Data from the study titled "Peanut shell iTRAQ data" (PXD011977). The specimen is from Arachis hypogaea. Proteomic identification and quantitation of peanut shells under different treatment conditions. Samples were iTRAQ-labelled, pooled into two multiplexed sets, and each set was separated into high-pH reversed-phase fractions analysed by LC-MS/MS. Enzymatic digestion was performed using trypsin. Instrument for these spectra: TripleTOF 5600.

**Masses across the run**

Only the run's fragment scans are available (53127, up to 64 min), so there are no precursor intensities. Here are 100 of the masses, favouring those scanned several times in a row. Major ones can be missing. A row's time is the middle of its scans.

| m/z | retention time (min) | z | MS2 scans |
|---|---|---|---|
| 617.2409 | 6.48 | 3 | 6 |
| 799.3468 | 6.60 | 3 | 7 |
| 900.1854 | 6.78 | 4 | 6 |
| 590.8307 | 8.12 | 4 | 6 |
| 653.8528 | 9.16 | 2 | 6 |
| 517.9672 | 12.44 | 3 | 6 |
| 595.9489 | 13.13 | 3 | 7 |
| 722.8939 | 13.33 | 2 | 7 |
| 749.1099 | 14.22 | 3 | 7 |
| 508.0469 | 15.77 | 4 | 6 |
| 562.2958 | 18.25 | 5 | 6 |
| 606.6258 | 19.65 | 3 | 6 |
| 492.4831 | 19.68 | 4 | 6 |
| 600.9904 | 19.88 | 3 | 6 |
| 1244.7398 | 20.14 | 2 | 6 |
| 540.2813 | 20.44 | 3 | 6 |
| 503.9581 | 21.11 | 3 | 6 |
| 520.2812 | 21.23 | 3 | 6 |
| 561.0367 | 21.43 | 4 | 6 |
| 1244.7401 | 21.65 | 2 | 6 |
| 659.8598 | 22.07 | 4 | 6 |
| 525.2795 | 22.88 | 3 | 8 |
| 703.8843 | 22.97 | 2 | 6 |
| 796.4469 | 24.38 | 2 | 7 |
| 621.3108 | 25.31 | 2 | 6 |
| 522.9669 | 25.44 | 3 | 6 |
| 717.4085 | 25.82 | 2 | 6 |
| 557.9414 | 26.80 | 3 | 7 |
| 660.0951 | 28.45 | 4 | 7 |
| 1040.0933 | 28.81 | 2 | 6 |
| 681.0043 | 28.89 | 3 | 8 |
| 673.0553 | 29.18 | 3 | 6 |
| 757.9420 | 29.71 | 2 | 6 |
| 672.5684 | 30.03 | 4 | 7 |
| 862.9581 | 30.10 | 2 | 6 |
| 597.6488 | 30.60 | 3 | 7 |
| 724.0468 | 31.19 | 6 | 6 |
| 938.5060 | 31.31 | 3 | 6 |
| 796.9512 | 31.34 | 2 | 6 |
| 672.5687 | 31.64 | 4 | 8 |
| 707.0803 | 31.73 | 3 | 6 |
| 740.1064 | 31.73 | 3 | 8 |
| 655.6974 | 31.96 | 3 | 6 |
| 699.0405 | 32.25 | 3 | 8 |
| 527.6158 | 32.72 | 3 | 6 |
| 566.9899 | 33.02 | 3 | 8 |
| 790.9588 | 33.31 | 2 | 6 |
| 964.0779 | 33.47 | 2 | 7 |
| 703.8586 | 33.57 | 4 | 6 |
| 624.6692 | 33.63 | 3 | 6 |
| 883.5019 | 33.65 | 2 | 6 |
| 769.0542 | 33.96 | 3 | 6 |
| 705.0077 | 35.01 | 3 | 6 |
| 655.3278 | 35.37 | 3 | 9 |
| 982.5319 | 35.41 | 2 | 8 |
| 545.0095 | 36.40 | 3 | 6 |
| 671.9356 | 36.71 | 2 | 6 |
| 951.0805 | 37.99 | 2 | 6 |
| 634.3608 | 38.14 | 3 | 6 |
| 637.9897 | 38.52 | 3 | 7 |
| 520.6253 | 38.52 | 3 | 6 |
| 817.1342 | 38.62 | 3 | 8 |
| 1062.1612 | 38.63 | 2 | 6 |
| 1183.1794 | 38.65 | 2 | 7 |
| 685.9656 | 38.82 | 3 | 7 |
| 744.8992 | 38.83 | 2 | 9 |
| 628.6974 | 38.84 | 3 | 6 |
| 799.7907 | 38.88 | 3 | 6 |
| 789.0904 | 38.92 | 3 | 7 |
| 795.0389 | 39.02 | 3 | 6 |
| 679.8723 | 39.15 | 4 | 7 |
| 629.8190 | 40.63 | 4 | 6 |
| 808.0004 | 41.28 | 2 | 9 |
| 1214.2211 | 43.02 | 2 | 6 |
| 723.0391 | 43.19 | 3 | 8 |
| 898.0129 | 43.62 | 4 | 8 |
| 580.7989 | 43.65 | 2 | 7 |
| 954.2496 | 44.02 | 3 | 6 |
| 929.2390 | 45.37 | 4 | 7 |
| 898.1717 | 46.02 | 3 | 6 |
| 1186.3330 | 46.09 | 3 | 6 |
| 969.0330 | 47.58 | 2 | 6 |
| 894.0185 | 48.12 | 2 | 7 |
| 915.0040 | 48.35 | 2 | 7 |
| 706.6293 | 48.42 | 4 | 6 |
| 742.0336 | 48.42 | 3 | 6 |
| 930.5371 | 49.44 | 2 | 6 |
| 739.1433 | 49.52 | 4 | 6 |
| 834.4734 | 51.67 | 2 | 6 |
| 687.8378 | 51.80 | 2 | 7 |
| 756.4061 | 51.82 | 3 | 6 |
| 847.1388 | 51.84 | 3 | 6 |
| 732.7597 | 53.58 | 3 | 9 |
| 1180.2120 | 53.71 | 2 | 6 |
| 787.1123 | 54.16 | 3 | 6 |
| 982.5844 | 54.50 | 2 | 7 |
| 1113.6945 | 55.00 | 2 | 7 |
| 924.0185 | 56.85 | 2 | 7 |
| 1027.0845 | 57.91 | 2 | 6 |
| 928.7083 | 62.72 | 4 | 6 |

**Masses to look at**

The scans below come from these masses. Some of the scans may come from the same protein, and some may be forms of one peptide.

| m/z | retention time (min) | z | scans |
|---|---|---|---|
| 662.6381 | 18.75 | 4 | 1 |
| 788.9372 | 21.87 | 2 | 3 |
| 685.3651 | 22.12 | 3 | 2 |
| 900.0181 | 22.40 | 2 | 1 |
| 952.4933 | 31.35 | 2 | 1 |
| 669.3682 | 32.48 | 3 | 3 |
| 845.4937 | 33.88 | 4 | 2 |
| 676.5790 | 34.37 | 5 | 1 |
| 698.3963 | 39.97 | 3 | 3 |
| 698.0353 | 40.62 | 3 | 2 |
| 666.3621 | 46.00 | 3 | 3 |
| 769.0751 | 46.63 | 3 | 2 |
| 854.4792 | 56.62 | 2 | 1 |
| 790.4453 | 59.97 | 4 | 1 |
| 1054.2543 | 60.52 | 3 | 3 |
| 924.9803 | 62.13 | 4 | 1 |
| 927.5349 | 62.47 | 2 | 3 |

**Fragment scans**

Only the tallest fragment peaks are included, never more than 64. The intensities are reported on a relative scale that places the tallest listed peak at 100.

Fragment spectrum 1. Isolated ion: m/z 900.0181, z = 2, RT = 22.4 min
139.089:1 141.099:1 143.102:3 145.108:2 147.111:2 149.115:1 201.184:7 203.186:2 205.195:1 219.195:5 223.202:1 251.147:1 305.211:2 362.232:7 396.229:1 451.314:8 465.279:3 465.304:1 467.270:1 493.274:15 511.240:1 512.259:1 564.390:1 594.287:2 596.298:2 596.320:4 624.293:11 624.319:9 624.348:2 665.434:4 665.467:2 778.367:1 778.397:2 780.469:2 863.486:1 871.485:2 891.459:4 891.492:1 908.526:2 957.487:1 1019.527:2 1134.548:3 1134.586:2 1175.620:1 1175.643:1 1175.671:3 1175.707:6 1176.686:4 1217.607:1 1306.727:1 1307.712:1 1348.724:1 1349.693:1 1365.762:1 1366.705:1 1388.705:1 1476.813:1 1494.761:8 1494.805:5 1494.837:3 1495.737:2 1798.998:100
Candidate peptides:
* [+304.2054]-GMMPGIQDTLK[+304.2054]	99%
Fragment annotation: precursor (1798.998), b2 (493.274), b3 (624.319), y1 (451.314), b1 (362.232), y8 (1175.707), b6 (891.459), y3 (665.434), a3 (596.320), b8 (1134.548), a2 (465.279), whole tag (305.211), b5 (778.397), b7 (1019.527), y4 (780.469), y5 (908.526), precursor-NH3^2 (891.492), y2 (564.390), b9-H2O (1217.607), y9 (1306.727)

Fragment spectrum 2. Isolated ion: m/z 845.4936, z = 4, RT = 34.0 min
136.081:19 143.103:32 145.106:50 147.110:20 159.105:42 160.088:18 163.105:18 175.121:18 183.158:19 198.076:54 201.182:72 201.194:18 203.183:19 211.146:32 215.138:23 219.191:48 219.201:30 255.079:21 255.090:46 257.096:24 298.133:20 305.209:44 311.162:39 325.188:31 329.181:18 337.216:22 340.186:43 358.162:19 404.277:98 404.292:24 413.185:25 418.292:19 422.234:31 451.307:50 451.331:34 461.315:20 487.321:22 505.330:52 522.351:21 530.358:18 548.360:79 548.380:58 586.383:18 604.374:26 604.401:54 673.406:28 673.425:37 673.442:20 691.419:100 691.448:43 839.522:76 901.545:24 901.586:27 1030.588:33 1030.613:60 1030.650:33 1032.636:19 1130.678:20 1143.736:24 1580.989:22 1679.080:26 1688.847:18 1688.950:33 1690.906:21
Candidate peptides:
* [+304.2054]-VTVSPLELEDANEPPLNIYK[+304.2054]PK[+304.2054]	90%
Fragment annotation: b4 (691.419), b1 (404.277), y9^2 (839.522), b7 (1030.613), y2 (548.380), b3 (604.401), b2 (505.330), internal-PLE (340.186), b4-H2O (673.425), internal-PLN (325.188), y4 (1143.736), b2-H2O (487.321), y8 (1580.989), internal-LED (358.162), b3-H2O (586.383), y2-H2O (530.358)

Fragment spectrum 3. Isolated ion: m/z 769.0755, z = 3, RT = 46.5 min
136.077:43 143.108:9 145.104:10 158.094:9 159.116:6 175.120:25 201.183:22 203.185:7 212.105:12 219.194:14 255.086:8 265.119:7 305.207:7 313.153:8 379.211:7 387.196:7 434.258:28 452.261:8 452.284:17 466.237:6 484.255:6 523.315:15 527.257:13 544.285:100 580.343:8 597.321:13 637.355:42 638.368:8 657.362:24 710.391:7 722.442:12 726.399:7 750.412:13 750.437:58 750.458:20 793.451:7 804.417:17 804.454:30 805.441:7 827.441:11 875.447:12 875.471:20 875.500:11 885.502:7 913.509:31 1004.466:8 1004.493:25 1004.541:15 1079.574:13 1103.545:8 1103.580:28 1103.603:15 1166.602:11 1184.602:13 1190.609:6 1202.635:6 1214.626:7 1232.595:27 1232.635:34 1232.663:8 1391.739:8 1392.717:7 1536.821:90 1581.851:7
Candidate peptides:
* [+304.2054]-FAGGLYTTSVEAFIPNTGR	99%
Fragment annotation: y5 (544.285), b5 (750.437), immonium Y (136.077), b4 (637.355), b6 (913.509), y10 (1103.580), y1 (175.120), y6 (657.362), y8 (875.471), b1 (452.284), b2 (523.315), y5-NH3 (527.257), b9-H2O (1184.602), y1-NH3 (158.094), internal-PNT (313.153), b3 (580.343), y13 (1392.717), internal-YT (265.119), y11 (1190.609), b9 (1202.635)

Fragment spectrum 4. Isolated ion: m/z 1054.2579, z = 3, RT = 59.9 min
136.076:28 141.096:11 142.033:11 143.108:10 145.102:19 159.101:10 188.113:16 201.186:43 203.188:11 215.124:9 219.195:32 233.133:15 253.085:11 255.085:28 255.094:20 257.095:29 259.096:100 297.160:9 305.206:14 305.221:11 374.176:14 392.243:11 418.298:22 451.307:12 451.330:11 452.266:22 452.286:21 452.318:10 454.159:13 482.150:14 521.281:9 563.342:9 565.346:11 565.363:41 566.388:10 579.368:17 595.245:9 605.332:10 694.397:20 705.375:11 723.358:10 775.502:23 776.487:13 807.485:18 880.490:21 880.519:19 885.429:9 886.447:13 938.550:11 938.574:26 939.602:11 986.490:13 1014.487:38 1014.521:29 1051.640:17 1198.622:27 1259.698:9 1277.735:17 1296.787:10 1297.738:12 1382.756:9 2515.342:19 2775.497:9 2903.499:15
Candidate peptides:
* [+304.2054]-FLPIYLSTGILQNDPFEVLDQK[+304.2054] as its M+2 isotope	50%
* [+304.2054]-FLPIYLSTGILQN[+0.9840]DPFEVLDQK[+304.2054] as its M+1 isotope	30%
* [+304.2054]-FLPIYLSTGILQ[+0.9840]NDPFEVLDQK[+304.2054] as its M+1 isotope	5%
Fragment annotation (best match): b2 (565.363), immonium Y (136.076), b5 (938.574), b4 (775.502), b1 (452.286), y3 (694.397), y4 (807.485), y2 (579.368), b6 (1051.640)

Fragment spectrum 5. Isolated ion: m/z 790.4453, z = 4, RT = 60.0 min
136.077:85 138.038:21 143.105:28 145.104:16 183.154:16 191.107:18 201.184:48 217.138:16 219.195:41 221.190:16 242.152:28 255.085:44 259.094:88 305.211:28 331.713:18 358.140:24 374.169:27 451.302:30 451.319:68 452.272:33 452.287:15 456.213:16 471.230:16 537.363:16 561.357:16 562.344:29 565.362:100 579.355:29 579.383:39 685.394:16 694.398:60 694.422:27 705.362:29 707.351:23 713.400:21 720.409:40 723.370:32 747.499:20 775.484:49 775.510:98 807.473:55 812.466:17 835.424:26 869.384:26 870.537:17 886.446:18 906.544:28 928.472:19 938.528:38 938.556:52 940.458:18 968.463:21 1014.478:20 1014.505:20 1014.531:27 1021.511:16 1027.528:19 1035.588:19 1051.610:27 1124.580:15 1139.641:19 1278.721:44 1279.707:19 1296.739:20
Candidate peptides:
* [+304.2054]-FLPIYLSTGILQNDPFEVLDQK[+304.2054]	99%
Fragment annotation: b2 (565.362), b4 (775.510), immonium Y (136.077), y1 (451.319), y3 (694.398), y4 (807.473), b5 (938.556), b9-H2O (1278.721), y2 (579.383), y2-NH3 (562.344), y5 (906.544), whole tag (305.211), internal-PFE (374.169), b9 (1296.739), a4 (747.499), y8 (1279.707), y6 (1035.588), a2 (537.363), b1 (452.287)

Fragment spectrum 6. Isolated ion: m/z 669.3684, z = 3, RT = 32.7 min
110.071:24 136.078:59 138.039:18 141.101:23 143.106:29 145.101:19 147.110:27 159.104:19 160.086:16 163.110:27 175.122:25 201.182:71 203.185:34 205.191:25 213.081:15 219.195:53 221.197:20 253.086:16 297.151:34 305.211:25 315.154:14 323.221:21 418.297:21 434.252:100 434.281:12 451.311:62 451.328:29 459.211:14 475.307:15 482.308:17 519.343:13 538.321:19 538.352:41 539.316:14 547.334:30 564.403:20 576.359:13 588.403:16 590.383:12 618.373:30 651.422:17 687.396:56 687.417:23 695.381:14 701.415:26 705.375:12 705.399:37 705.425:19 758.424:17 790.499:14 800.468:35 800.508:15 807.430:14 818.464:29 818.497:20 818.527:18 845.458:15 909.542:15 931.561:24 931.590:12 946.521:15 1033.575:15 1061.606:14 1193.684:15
Candidate peptides:
* [+304.2054]-EIASLIETGSYSK[+304.2054]	99%
Fragment annotation: b1 (434.252), y1 (451.311), immonium Y (136.078), b4-H2O (687.396), y2 (538.352), b4 (705.399), b5-H2O (800.468), b2 (547.334), b3 (618.373), y3 (701.415), whole tag (305.211), b5 (818.497), y6 (946.521), y5 (845.458), a5 (790.499), a2 (519.343), a3 (590.383), b6 (931.590)

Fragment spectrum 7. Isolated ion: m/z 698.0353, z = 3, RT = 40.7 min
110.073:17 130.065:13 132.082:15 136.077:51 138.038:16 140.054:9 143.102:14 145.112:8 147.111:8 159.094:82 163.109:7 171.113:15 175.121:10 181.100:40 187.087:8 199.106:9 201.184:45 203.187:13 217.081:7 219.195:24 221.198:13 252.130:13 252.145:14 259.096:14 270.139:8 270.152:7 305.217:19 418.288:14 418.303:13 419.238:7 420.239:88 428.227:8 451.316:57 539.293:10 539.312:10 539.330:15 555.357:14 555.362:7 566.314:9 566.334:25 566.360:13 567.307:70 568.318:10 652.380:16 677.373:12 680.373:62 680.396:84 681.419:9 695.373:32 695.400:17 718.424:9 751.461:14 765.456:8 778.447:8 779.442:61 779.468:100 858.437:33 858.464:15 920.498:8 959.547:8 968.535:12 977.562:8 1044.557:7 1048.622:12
Candidate peptides:
* [+304.2054]-DFLVPTAWYEDK[+304.2054]	99%
Fragment annotation: b4 (779.468), b1 (420.239), b3 (680.396), immonium W (159.094), b2 (567.307), y1 (451.316), immonium Y (136.077), y2 (566.334), y3 (695.400), y4 (858.464), internal-PT-CO (171.113), y3-H2O (677.373), a2 (539.312), internal-PT (199.106), b6-H2O (959.547), b6 (977.562)

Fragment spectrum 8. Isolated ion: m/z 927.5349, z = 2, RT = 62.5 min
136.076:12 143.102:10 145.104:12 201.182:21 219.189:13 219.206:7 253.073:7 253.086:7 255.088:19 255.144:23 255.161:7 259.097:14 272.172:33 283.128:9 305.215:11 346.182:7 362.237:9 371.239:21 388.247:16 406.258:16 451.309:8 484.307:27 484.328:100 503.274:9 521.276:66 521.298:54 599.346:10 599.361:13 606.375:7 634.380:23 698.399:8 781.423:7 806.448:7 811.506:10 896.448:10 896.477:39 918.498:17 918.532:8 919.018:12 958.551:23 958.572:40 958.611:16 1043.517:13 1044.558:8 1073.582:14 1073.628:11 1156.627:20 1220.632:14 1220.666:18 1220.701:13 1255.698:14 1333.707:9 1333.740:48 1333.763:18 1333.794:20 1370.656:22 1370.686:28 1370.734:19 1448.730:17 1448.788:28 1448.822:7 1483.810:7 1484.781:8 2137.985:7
Candidate peptides:
* [+304.2054]-TDIFDFLVDIVPR	99%
Fragment annotation: y4 (484.328), b2 (521.298), y8 (958.572), b5 (896.477), y2 (272.172), y12 (1448.788), y2-NH3 (255.144), b3 (634.380), y3 (371.239), b7 (1156.627), b9 (1370.734), y11 (1333.763), y10 (1220.666), precursor-H2O^2 (918.498), b1 (406.258), b8 (1255.698), y9 (1073.582), b6 (1043.517), precursor-NH3^2 (919.018), whole tag (305.215), y7 (811.506), y5 (599.346), b2-H2O (503.274), a3 (606.375), b10 (1483.810)

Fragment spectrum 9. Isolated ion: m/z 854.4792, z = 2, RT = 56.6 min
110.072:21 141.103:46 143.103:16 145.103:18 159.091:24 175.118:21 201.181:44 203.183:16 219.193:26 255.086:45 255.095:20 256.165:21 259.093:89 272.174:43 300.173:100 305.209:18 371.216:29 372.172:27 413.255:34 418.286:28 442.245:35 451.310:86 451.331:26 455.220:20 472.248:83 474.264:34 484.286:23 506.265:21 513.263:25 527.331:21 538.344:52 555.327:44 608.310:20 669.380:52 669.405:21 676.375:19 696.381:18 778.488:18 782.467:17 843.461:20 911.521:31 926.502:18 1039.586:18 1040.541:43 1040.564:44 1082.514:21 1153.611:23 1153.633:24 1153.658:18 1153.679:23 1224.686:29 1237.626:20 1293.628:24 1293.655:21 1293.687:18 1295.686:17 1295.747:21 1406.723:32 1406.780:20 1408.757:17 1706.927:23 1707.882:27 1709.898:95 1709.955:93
Candidate peptides:
* IWLAAIEELMSK[+304.2054]	99%
Fragment annotation: b2 (300.173), y1 (451.310), y2 (538.344), y3 (669.380), y6 (1040.564), b5 (555.327), a2 (272.174), internal-WLAA (442.245), b3 (413.255), y5 (911.521), y8 (1224.686), immonium W (159.091), y7 (1153.633), b4 (484.286), internal-LAA (256.165), a5 (527.331), b9 (1039.586), b8 (926.502), y10-NH3^2 (696.381), y4 (782.467)

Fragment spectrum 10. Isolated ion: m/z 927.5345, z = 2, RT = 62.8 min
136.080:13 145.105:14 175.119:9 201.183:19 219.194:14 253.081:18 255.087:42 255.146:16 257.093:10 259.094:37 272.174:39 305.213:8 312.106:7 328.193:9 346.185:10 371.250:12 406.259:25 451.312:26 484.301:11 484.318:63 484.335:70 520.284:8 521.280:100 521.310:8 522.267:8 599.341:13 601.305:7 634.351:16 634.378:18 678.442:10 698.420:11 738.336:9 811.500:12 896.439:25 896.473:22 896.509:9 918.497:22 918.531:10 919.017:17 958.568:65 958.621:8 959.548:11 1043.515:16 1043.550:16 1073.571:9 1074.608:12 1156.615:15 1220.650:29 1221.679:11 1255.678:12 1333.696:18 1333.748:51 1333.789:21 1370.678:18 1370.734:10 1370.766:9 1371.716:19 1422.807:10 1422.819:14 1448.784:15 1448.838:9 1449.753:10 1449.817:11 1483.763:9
The same precursor as scan 8 and at about the same time. Recurring here: that scan's y2, y4, y5, y7, y8, y10, y11 and y12.
Candidate peptides:
* [+304.2054]-TDIFDFLVDIVPR	99%
Fragment annotation: b2 (521.280), y8 (958.568), y4 (484.318), y11 (1333.748), y2 (272.174), y10 (1220.650), b1 (406.259), b5 (896.473), precursor-H2O^2 (918.497), b3 (634.378), precursor-NH3^2 (919.017), y2-NH3 (255.146), b6 (1043.550), b7 (1156.615), y12 (1448.784), y5 (599.341), b8 (1255.678), y7 (811.500), y6 (698.420), b9 (1370.734), y1 (175.119), whole tag (305.213)

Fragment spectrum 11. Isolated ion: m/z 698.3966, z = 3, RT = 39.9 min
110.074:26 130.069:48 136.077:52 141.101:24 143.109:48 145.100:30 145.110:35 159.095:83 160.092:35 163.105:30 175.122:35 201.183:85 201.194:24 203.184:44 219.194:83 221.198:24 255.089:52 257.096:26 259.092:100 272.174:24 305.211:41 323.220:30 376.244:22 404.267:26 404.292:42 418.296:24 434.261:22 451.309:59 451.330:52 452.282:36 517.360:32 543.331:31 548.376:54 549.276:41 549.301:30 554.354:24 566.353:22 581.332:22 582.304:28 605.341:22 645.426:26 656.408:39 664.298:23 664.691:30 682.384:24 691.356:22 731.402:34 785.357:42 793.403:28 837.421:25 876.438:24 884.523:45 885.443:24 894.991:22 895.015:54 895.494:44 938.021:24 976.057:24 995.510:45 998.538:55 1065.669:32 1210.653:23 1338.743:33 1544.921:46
Candidate peptides:
* [+304.2054]-EDLK[+304.2054]DEVLASIPR	90%
Fragment annotation: y11 (1544.921), y8 (884.523), b2 (549.276), y6 (656.408), y1 (175.122), b6 (1338.743), y5 (543.331), y2 (272.174), b5^2 (605.341), b1 (434.261)

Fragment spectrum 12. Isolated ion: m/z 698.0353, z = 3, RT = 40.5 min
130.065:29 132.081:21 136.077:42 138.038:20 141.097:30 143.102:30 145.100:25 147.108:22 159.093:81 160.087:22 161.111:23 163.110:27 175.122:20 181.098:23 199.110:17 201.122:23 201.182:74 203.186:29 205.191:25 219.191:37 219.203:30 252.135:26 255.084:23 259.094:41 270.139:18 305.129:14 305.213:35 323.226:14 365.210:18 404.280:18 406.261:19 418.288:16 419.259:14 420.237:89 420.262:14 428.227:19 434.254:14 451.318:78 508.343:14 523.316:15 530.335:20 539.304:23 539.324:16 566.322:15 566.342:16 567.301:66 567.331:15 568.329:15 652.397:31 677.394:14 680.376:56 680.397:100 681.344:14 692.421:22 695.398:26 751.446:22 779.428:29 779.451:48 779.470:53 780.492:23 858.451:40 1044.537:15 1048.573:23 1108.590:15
Same precursor as scan 7 and at about the same time. The peaks in common include scan 7's b1, b2, b3, b4, y1, y2, y3 and y4.
Candidate peptides:
* [+304.2054]-DFLVPTAWYEDK[+304.2054]	99%
Fragment annotation: b3 (680.397), b1 (420.237), immonium W (159.093), y1 (451.318), b2 (567.301), b4 (779.451), immonium Y (136.077), y4 (858.451), whole tag (305.213), a3 (652.397), y3 (695.398), a2 (539.304), y2 (566.342), y5 (1044.537)

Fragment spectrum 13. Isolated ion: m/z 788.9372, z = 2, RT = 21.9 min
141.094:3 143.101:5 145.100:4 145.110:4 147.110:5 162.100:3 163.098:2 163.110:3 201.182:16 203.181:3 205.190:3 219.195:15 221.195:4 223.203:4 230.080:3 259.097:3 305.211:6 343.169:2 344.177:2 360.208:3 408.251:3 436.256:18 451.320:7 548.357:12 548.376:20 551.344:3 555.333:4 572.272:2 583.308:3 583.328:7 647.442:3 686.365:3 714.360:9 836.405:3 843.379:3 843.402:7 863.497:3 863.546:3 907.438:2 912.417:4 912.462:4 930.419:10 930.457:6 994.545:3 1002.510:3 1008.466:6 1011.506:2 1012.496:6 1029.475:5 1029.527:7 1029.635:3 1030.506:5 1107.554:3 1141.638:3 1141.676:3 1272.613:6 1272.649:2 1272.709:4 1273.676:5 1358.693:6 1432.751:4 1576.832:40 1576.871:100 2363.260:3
Candidate peptides:
* [+304.2054]-MFMESVPK[+304.2054]	99%
Fragment annotation: precursor (1576.871), y2 (548.376), b1 (436.256), b5 (930.419), b3 (714.360), y1 (451.320), b2 (583.328), b4 (843.402), whole tag (305.211), b5-H2O (912.417), a2 (555.333), y7 (1141.638), a3 (686.365), y6 (994.545), y3 (647.442), a1 (408.251), y5 (863.497), b6-H2O (1011.506)

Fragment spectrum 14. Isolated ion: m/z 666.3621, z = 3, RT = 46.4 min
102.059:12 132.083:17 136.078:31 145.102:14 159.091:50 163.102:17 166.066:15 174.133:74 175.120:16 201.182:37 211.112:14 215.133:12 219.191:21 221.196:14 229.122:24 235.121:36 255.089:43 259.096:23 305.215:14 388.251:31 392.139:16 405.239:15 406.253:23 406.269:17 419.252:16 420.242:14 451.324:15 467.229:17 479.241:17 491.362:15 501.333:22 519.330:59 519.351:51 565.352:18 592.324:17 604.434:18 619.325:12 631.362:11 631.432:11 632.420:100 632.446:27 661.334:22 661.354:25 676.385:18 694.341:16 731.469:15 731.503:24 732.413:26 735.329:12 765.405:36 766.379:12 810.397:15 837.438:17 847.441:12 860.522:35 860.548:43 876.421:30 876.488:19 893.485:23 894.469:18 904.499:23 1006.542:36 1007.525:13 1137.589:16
Candidate peptides:
* [+304.2054]-TLIVEMLQAARPHVD	99%
Fragment annotation: b3 (632.420), b2 (519.351), b5 (860.548), y7 (765.405), y9 (1006.542), y8-NH3 (876.421), b4 (731.503), b2-H2O (501.333), a3 (604.434), b1 (406.269), y4 (467.229), y10 (1137.589), a2 (491.362), whole tag (305.215)

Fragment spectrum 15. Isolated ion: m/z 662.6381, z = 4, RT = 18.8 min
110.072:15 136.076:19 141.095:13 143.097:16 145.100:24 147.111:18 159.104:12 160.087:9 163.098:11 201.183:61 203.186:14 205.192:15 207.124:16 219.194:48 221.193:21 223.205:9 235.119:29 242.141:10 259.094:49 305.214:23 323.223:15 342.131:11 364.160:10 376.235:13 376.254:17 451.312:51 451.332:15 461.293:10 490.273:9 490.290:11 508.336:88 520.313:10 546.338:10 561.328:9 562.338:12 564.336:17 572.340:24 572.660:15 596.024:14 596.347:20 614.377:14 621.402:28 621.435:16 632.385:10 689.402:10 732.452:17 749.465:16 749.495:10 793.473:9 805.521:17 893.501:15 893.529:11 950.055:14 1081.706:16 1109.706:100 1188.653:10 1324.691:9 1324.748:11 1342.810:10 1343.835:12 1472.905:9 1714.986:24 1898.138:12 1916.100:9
Candidate peptides:
* [+304.2054]-GTTLK[+304.2054]PHELEALQLGK[+304.2054]	99%
Fragment annotation: b5 (1109.706), y2 (508.336), y1 (451.312), b10^3 (572.340), b10 (1714.986), whole tag (305.214), b3 (564.336), y4-NH3 (732.452), y3 (621.435), immonium H (110.072), b12^2 (950.055), b11^3 (596.024), b7 (1343.835), b11^2 (893.529), y4 (749.495), b8 (1472.905), b9^2 (793.473)

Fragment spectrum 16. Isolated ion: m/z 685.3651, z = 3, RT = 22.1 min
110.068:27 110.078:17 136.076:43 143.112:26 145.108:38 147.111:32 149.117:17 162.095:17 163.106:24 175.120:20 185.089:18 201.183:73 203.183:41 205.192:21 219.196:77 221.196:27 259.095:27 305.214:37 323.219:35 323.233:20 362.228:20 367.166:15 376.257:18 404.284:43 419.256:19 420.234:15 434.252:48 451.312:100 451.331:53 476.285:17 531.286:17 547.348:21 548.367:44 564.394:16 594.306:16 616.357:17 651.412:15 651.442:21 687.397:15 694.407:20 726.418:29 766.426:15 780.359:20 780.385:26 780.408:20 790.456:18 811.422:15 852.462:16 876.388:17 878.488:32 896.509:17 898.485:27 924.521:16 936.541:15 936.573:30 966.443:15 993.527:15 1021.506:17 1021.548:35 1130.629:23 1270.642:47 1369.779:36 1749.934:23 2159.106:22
Candidate peptides:
* [+304.2054]-ELFTTPHIDNMK[+304.2054]	99%
Fragment annotation: y1 (451.312), b1 (434.252), whole tag (305.214), b5-H2O (878.488), b7 (1130.629), b2 (547.348), b3 (694.407), y6^2 (531.286), b5 (896.509), y5 (924.521), y4 (811.422)

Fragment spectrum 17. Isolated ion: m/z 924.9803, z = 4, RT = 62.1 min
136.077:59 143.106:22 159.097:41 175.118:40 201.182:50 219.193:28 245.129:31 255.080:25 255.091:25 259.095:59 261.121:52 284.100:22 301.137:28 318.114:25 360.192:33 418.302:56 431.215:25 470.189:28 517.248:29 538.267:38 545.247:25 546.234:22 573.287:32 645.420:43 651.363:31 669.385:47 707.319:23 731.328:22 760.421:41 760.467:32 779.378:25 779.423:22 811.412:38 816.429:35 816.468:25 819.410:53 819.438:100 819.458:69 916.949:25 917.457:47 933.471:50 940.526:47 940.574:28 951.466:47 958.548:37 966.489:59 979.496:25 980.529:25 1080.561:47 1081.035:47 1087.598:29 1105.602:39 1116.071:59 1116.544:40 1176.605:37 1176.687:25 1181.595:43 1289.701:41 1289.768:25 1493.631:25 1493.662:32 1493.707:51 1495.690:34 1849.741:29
Candidate peptides:
* [+304.2054]-EMVDPNTLLHYTNVLDAMVDAAYFSMK[+304.2054]	90%
Fragment annotation: immonium Y (136.077), b14^2 (966.489), b17^2 (1116.071), y3 (669.385), b13^2 iso1 (917.457), b16^2 (1080.561), b18^2 (1181.595), b4 (779.378), y4 (816.468), b13^2 (916.949)

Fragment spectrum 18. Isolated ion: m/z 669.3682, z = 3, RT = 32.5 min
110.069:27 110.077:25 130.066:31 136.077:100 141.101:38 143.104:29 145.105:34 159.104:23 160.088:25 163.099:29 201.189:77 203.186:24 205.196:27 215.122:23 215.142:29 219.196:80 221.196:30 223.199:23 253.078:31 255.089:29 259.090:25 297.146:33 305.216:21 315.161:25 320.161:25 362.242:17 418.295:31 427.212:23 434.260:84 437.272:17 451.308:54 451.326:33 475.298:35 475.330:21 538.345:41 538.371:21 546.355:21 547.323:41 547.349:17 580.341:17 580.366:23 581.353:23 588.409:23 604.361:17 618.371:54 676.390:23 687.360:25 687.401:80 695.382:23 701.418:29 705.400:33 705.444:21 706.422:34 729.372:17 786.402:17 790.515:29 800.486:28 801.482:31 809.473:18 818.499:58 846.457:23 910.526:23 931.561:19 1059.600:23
Same precursor as scan 6 and at about the same time. Recurring here: scan 6's b1, b3, b4, b5, y2 and y3.
Candidate peptides:
* [+304.2054]-EIASLIETGSYSK[+304.2054]	99%
Fragment annotation: immonium Y (136.077), b1 (434.260), b4-H2O (687.401), b5 (818.499), b3 (618.371), y2 (538.345), y1 (451.326), b4 (705.400), y3 (701.418), b5-H2O (800.486), whole tag (305.216), b6 (931.561), b2 (547.349)

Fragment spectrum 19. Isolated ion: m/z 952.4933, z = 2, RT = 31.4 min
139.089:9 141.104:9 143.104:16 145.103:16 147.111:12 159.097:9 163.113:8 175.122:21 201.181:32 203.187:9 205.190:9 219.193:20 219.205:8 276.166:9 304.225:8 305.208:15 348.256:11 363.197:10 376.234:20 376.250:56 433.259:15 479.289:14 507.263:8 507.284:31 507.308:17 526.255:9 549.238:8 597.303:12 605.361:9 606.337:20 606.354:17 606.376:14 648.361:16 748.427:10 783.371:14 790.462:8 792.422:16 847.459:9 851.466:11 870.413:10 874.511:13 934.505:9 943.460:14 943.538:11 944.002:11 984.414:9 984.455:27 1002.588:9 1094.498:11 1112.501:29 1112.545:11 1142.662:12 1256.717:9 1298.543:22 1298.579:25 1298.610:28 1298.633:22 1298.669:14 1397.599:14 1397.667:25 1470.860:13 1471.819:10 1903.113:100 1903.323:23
Candidate peptides:
* [+304.2054]-AMVWQNSWAYSTR	99%
Fragment annotation: b1 (376.250), b2 (507.284), y9 (1112.501), y8 (984.455), y10 (1298.579), y11 (1397.667), y1 (175.122), b3 (606.354), b4 (792.422), a2 (479.289), y6 (783.371), precursor-H2O^2 (943.460), y5 (597.303), a1 (348.256), y9-H2O (1094.498), y7 (870.413), y3 (363.197), y4 (526.255), y2 (276.166)

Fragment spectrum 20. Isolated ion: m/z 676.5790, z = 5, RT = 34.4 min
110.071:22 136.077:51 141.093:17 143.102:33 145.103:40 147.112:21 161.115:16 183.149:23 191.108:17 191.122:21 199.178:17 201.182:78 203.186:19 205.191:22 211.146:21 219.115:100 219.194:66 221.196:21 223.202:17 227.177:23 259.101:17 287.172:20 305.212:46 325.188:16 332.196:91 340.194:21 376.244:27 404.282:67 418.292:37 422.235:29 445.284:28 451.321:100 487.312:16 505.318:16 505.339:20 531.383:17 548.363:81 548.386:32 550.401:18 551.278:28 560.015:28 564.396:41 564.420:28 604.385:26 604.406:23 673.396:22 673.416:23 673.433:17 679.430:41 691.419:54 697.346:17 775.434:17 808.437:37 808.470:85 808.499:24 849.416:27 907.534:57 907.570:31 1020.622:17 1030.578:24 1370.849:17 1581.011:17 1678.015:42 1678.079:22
Same neutral mass as scan 2, at another charge and at about the same time. Recurring here: scan 2's b1, b3, b4 and y8.
Candidate peptides:
* [+304.2054]-VTVSPLELEDANEPPLNIYK[+304.2054]PK[+304.2054]	90%
Fragment annotation: y1 (451.321), y2 (548.363), b1 (404.282), b4 (691.419), immonium Y (136.077), whole tag (305.212), y9^3 (560.015), b4-H2O (673.416), b3 (604.406), y9 (1678.079), y8 (1581.011), y6 (1370.849), internal-PLELED (697.346), b2-H2O (487.312), internal-PLN (325.188)

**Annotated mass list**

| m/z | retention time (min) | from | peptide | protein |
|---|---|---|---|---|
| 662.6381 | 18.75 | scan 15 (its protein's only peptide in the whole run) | [+304.2054]-GTTLK[+304.2054]PHELEALQLGK[+304.2054] | a variant or close relative of Glabrous enhancer-binding protein-like DBD domain-containing protein (A0A445CTY4) (rests on one peptide) |
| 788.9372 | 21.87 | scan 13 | [+304.2054]-MFMESVPK[+304.2054] | Ferredoxin--NADP reductase, chloroplastic (A0A444WPH6) |
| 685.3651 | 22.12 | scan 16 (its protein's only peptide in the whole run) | [+304.2054]-ELFTTPHIDNMK[+304.2054] | Protein SIEVE ELEMENT OCCLUSION B (A0A444YT49) (rests on one peptide) |
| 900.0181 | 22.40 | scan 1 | [+304.2054]-GMMPGIQDTLK[+304.2054] | Ferredoxin--NADP reductase, chloroplastic (A0A444WPH6) |
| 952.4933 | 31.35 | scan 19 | [+304.2054]-AMVWQNSWAYSTR | proline--tRNA ligase (A0A444YJ19) |
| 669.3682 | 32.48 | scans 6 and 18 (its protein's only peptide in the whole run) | [+304.2054]-EIASLIETGSYSK[+304.2054] | PCI domain-containing protein (A0A445CCK0) (rests on one peptide) |
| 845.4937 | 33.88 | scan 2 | [+304.2054]-VTVSPLELEDANEPPLNIYK[+304.2054]PK[+304.2054] | Ferredoxin--NADP reductase, chloroplastic (A0A444WPH6) |
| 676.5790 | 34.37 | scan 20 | [+304.2054]-VTVSPLELEDANEPPLNIYK[+304.2054]PK[+304.2054] | Ferredoxin--NADP reductase, chloroplastic (A0A444WPH6) |
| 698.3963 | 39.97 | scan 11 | [+304.2054]-EDLK[+304.2054]DEVLASIPR | Core Histone H2A/H2B/H3 domain-containing protein (A0A444YK53) |
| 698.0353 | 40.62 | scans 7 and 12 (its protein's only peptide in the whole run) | [+304.2054]-DFLVPTAWYEDK[+304.2054] | Homogentisate 1,2-dioxygenase (A0A445A3H1) (rests on one peptide) |
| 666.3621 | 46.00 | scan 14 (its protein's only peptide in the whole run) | [+304.2054]-TLIVEMLQAARPHVD | Uncharacterized protein (A0A445CSP0) (rests on one peptide) |
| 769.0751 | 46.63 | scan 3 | [+304.2054]-FAGGLYTTSVEAFIPNTGR | proline--tRNA ligase (A0A444YJ19) |
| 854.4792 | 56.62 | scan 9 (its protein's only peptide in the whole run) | IWLAAIEELMSK[+304.2054] | Pectin acetylesterase (A0A445CMZ4) (rests on one peptide) |
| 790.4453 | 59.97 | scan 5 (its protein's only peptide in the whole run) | [+304.2054]-FLPIYLSTGILQNDPFEVLDQK[+304.2054] | Pyruvate, phosphate dikinase (A0A445AX60) (rests on one peptide) |
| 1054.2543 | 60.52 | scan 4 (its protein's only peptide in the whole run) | [+304.2054]-FLPIYLSTGILQNDPFEVLDQK[+304.2054] as its M+2 isotope (uncertain) | Pyruvate, phosphate dikinase (A0A445AX60) (rests on one peptide) |
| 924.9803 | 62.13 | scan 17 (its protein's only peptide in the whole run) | [+304.2054]-EMVDPNTLLHYTNVLDAMVDAAYFSMK[+304.2054] | glucan endo-1,3-beta-D-glucosidase (A0A445ELB3) (rests on one peptide) |
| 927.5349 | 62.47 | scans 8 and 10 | [+304.2054]-TDIFDFLVDIVPR | Core Histone H2A/H2B/H3 domain-containing protein (A0A444YK53) |

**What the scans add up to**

- Scans 1, 2, 13 and 20: 3 peptides of Ferredoxin--NADP reductase, chloroplastic (Ahy_Scaffold6g107842, A0A444WPH6). These scans cover residues 71-92, 248-255 and 339-349 of its 377 residues.
- Scans 3 and 19: 2 peptides of proline--tRNA ligase (Ahy_B06g080798, A0A444YJ19). These scans cover residues 229-247 and 277-289 of its 530 residues.
- Scans 8, 10 and 11: 2 peptides of Core Histone H2A/H2B/H3 domain-containing protein (Ahy_B06g081073, A0A444YK53). These scans cover residues 166-191 of its 259 residues.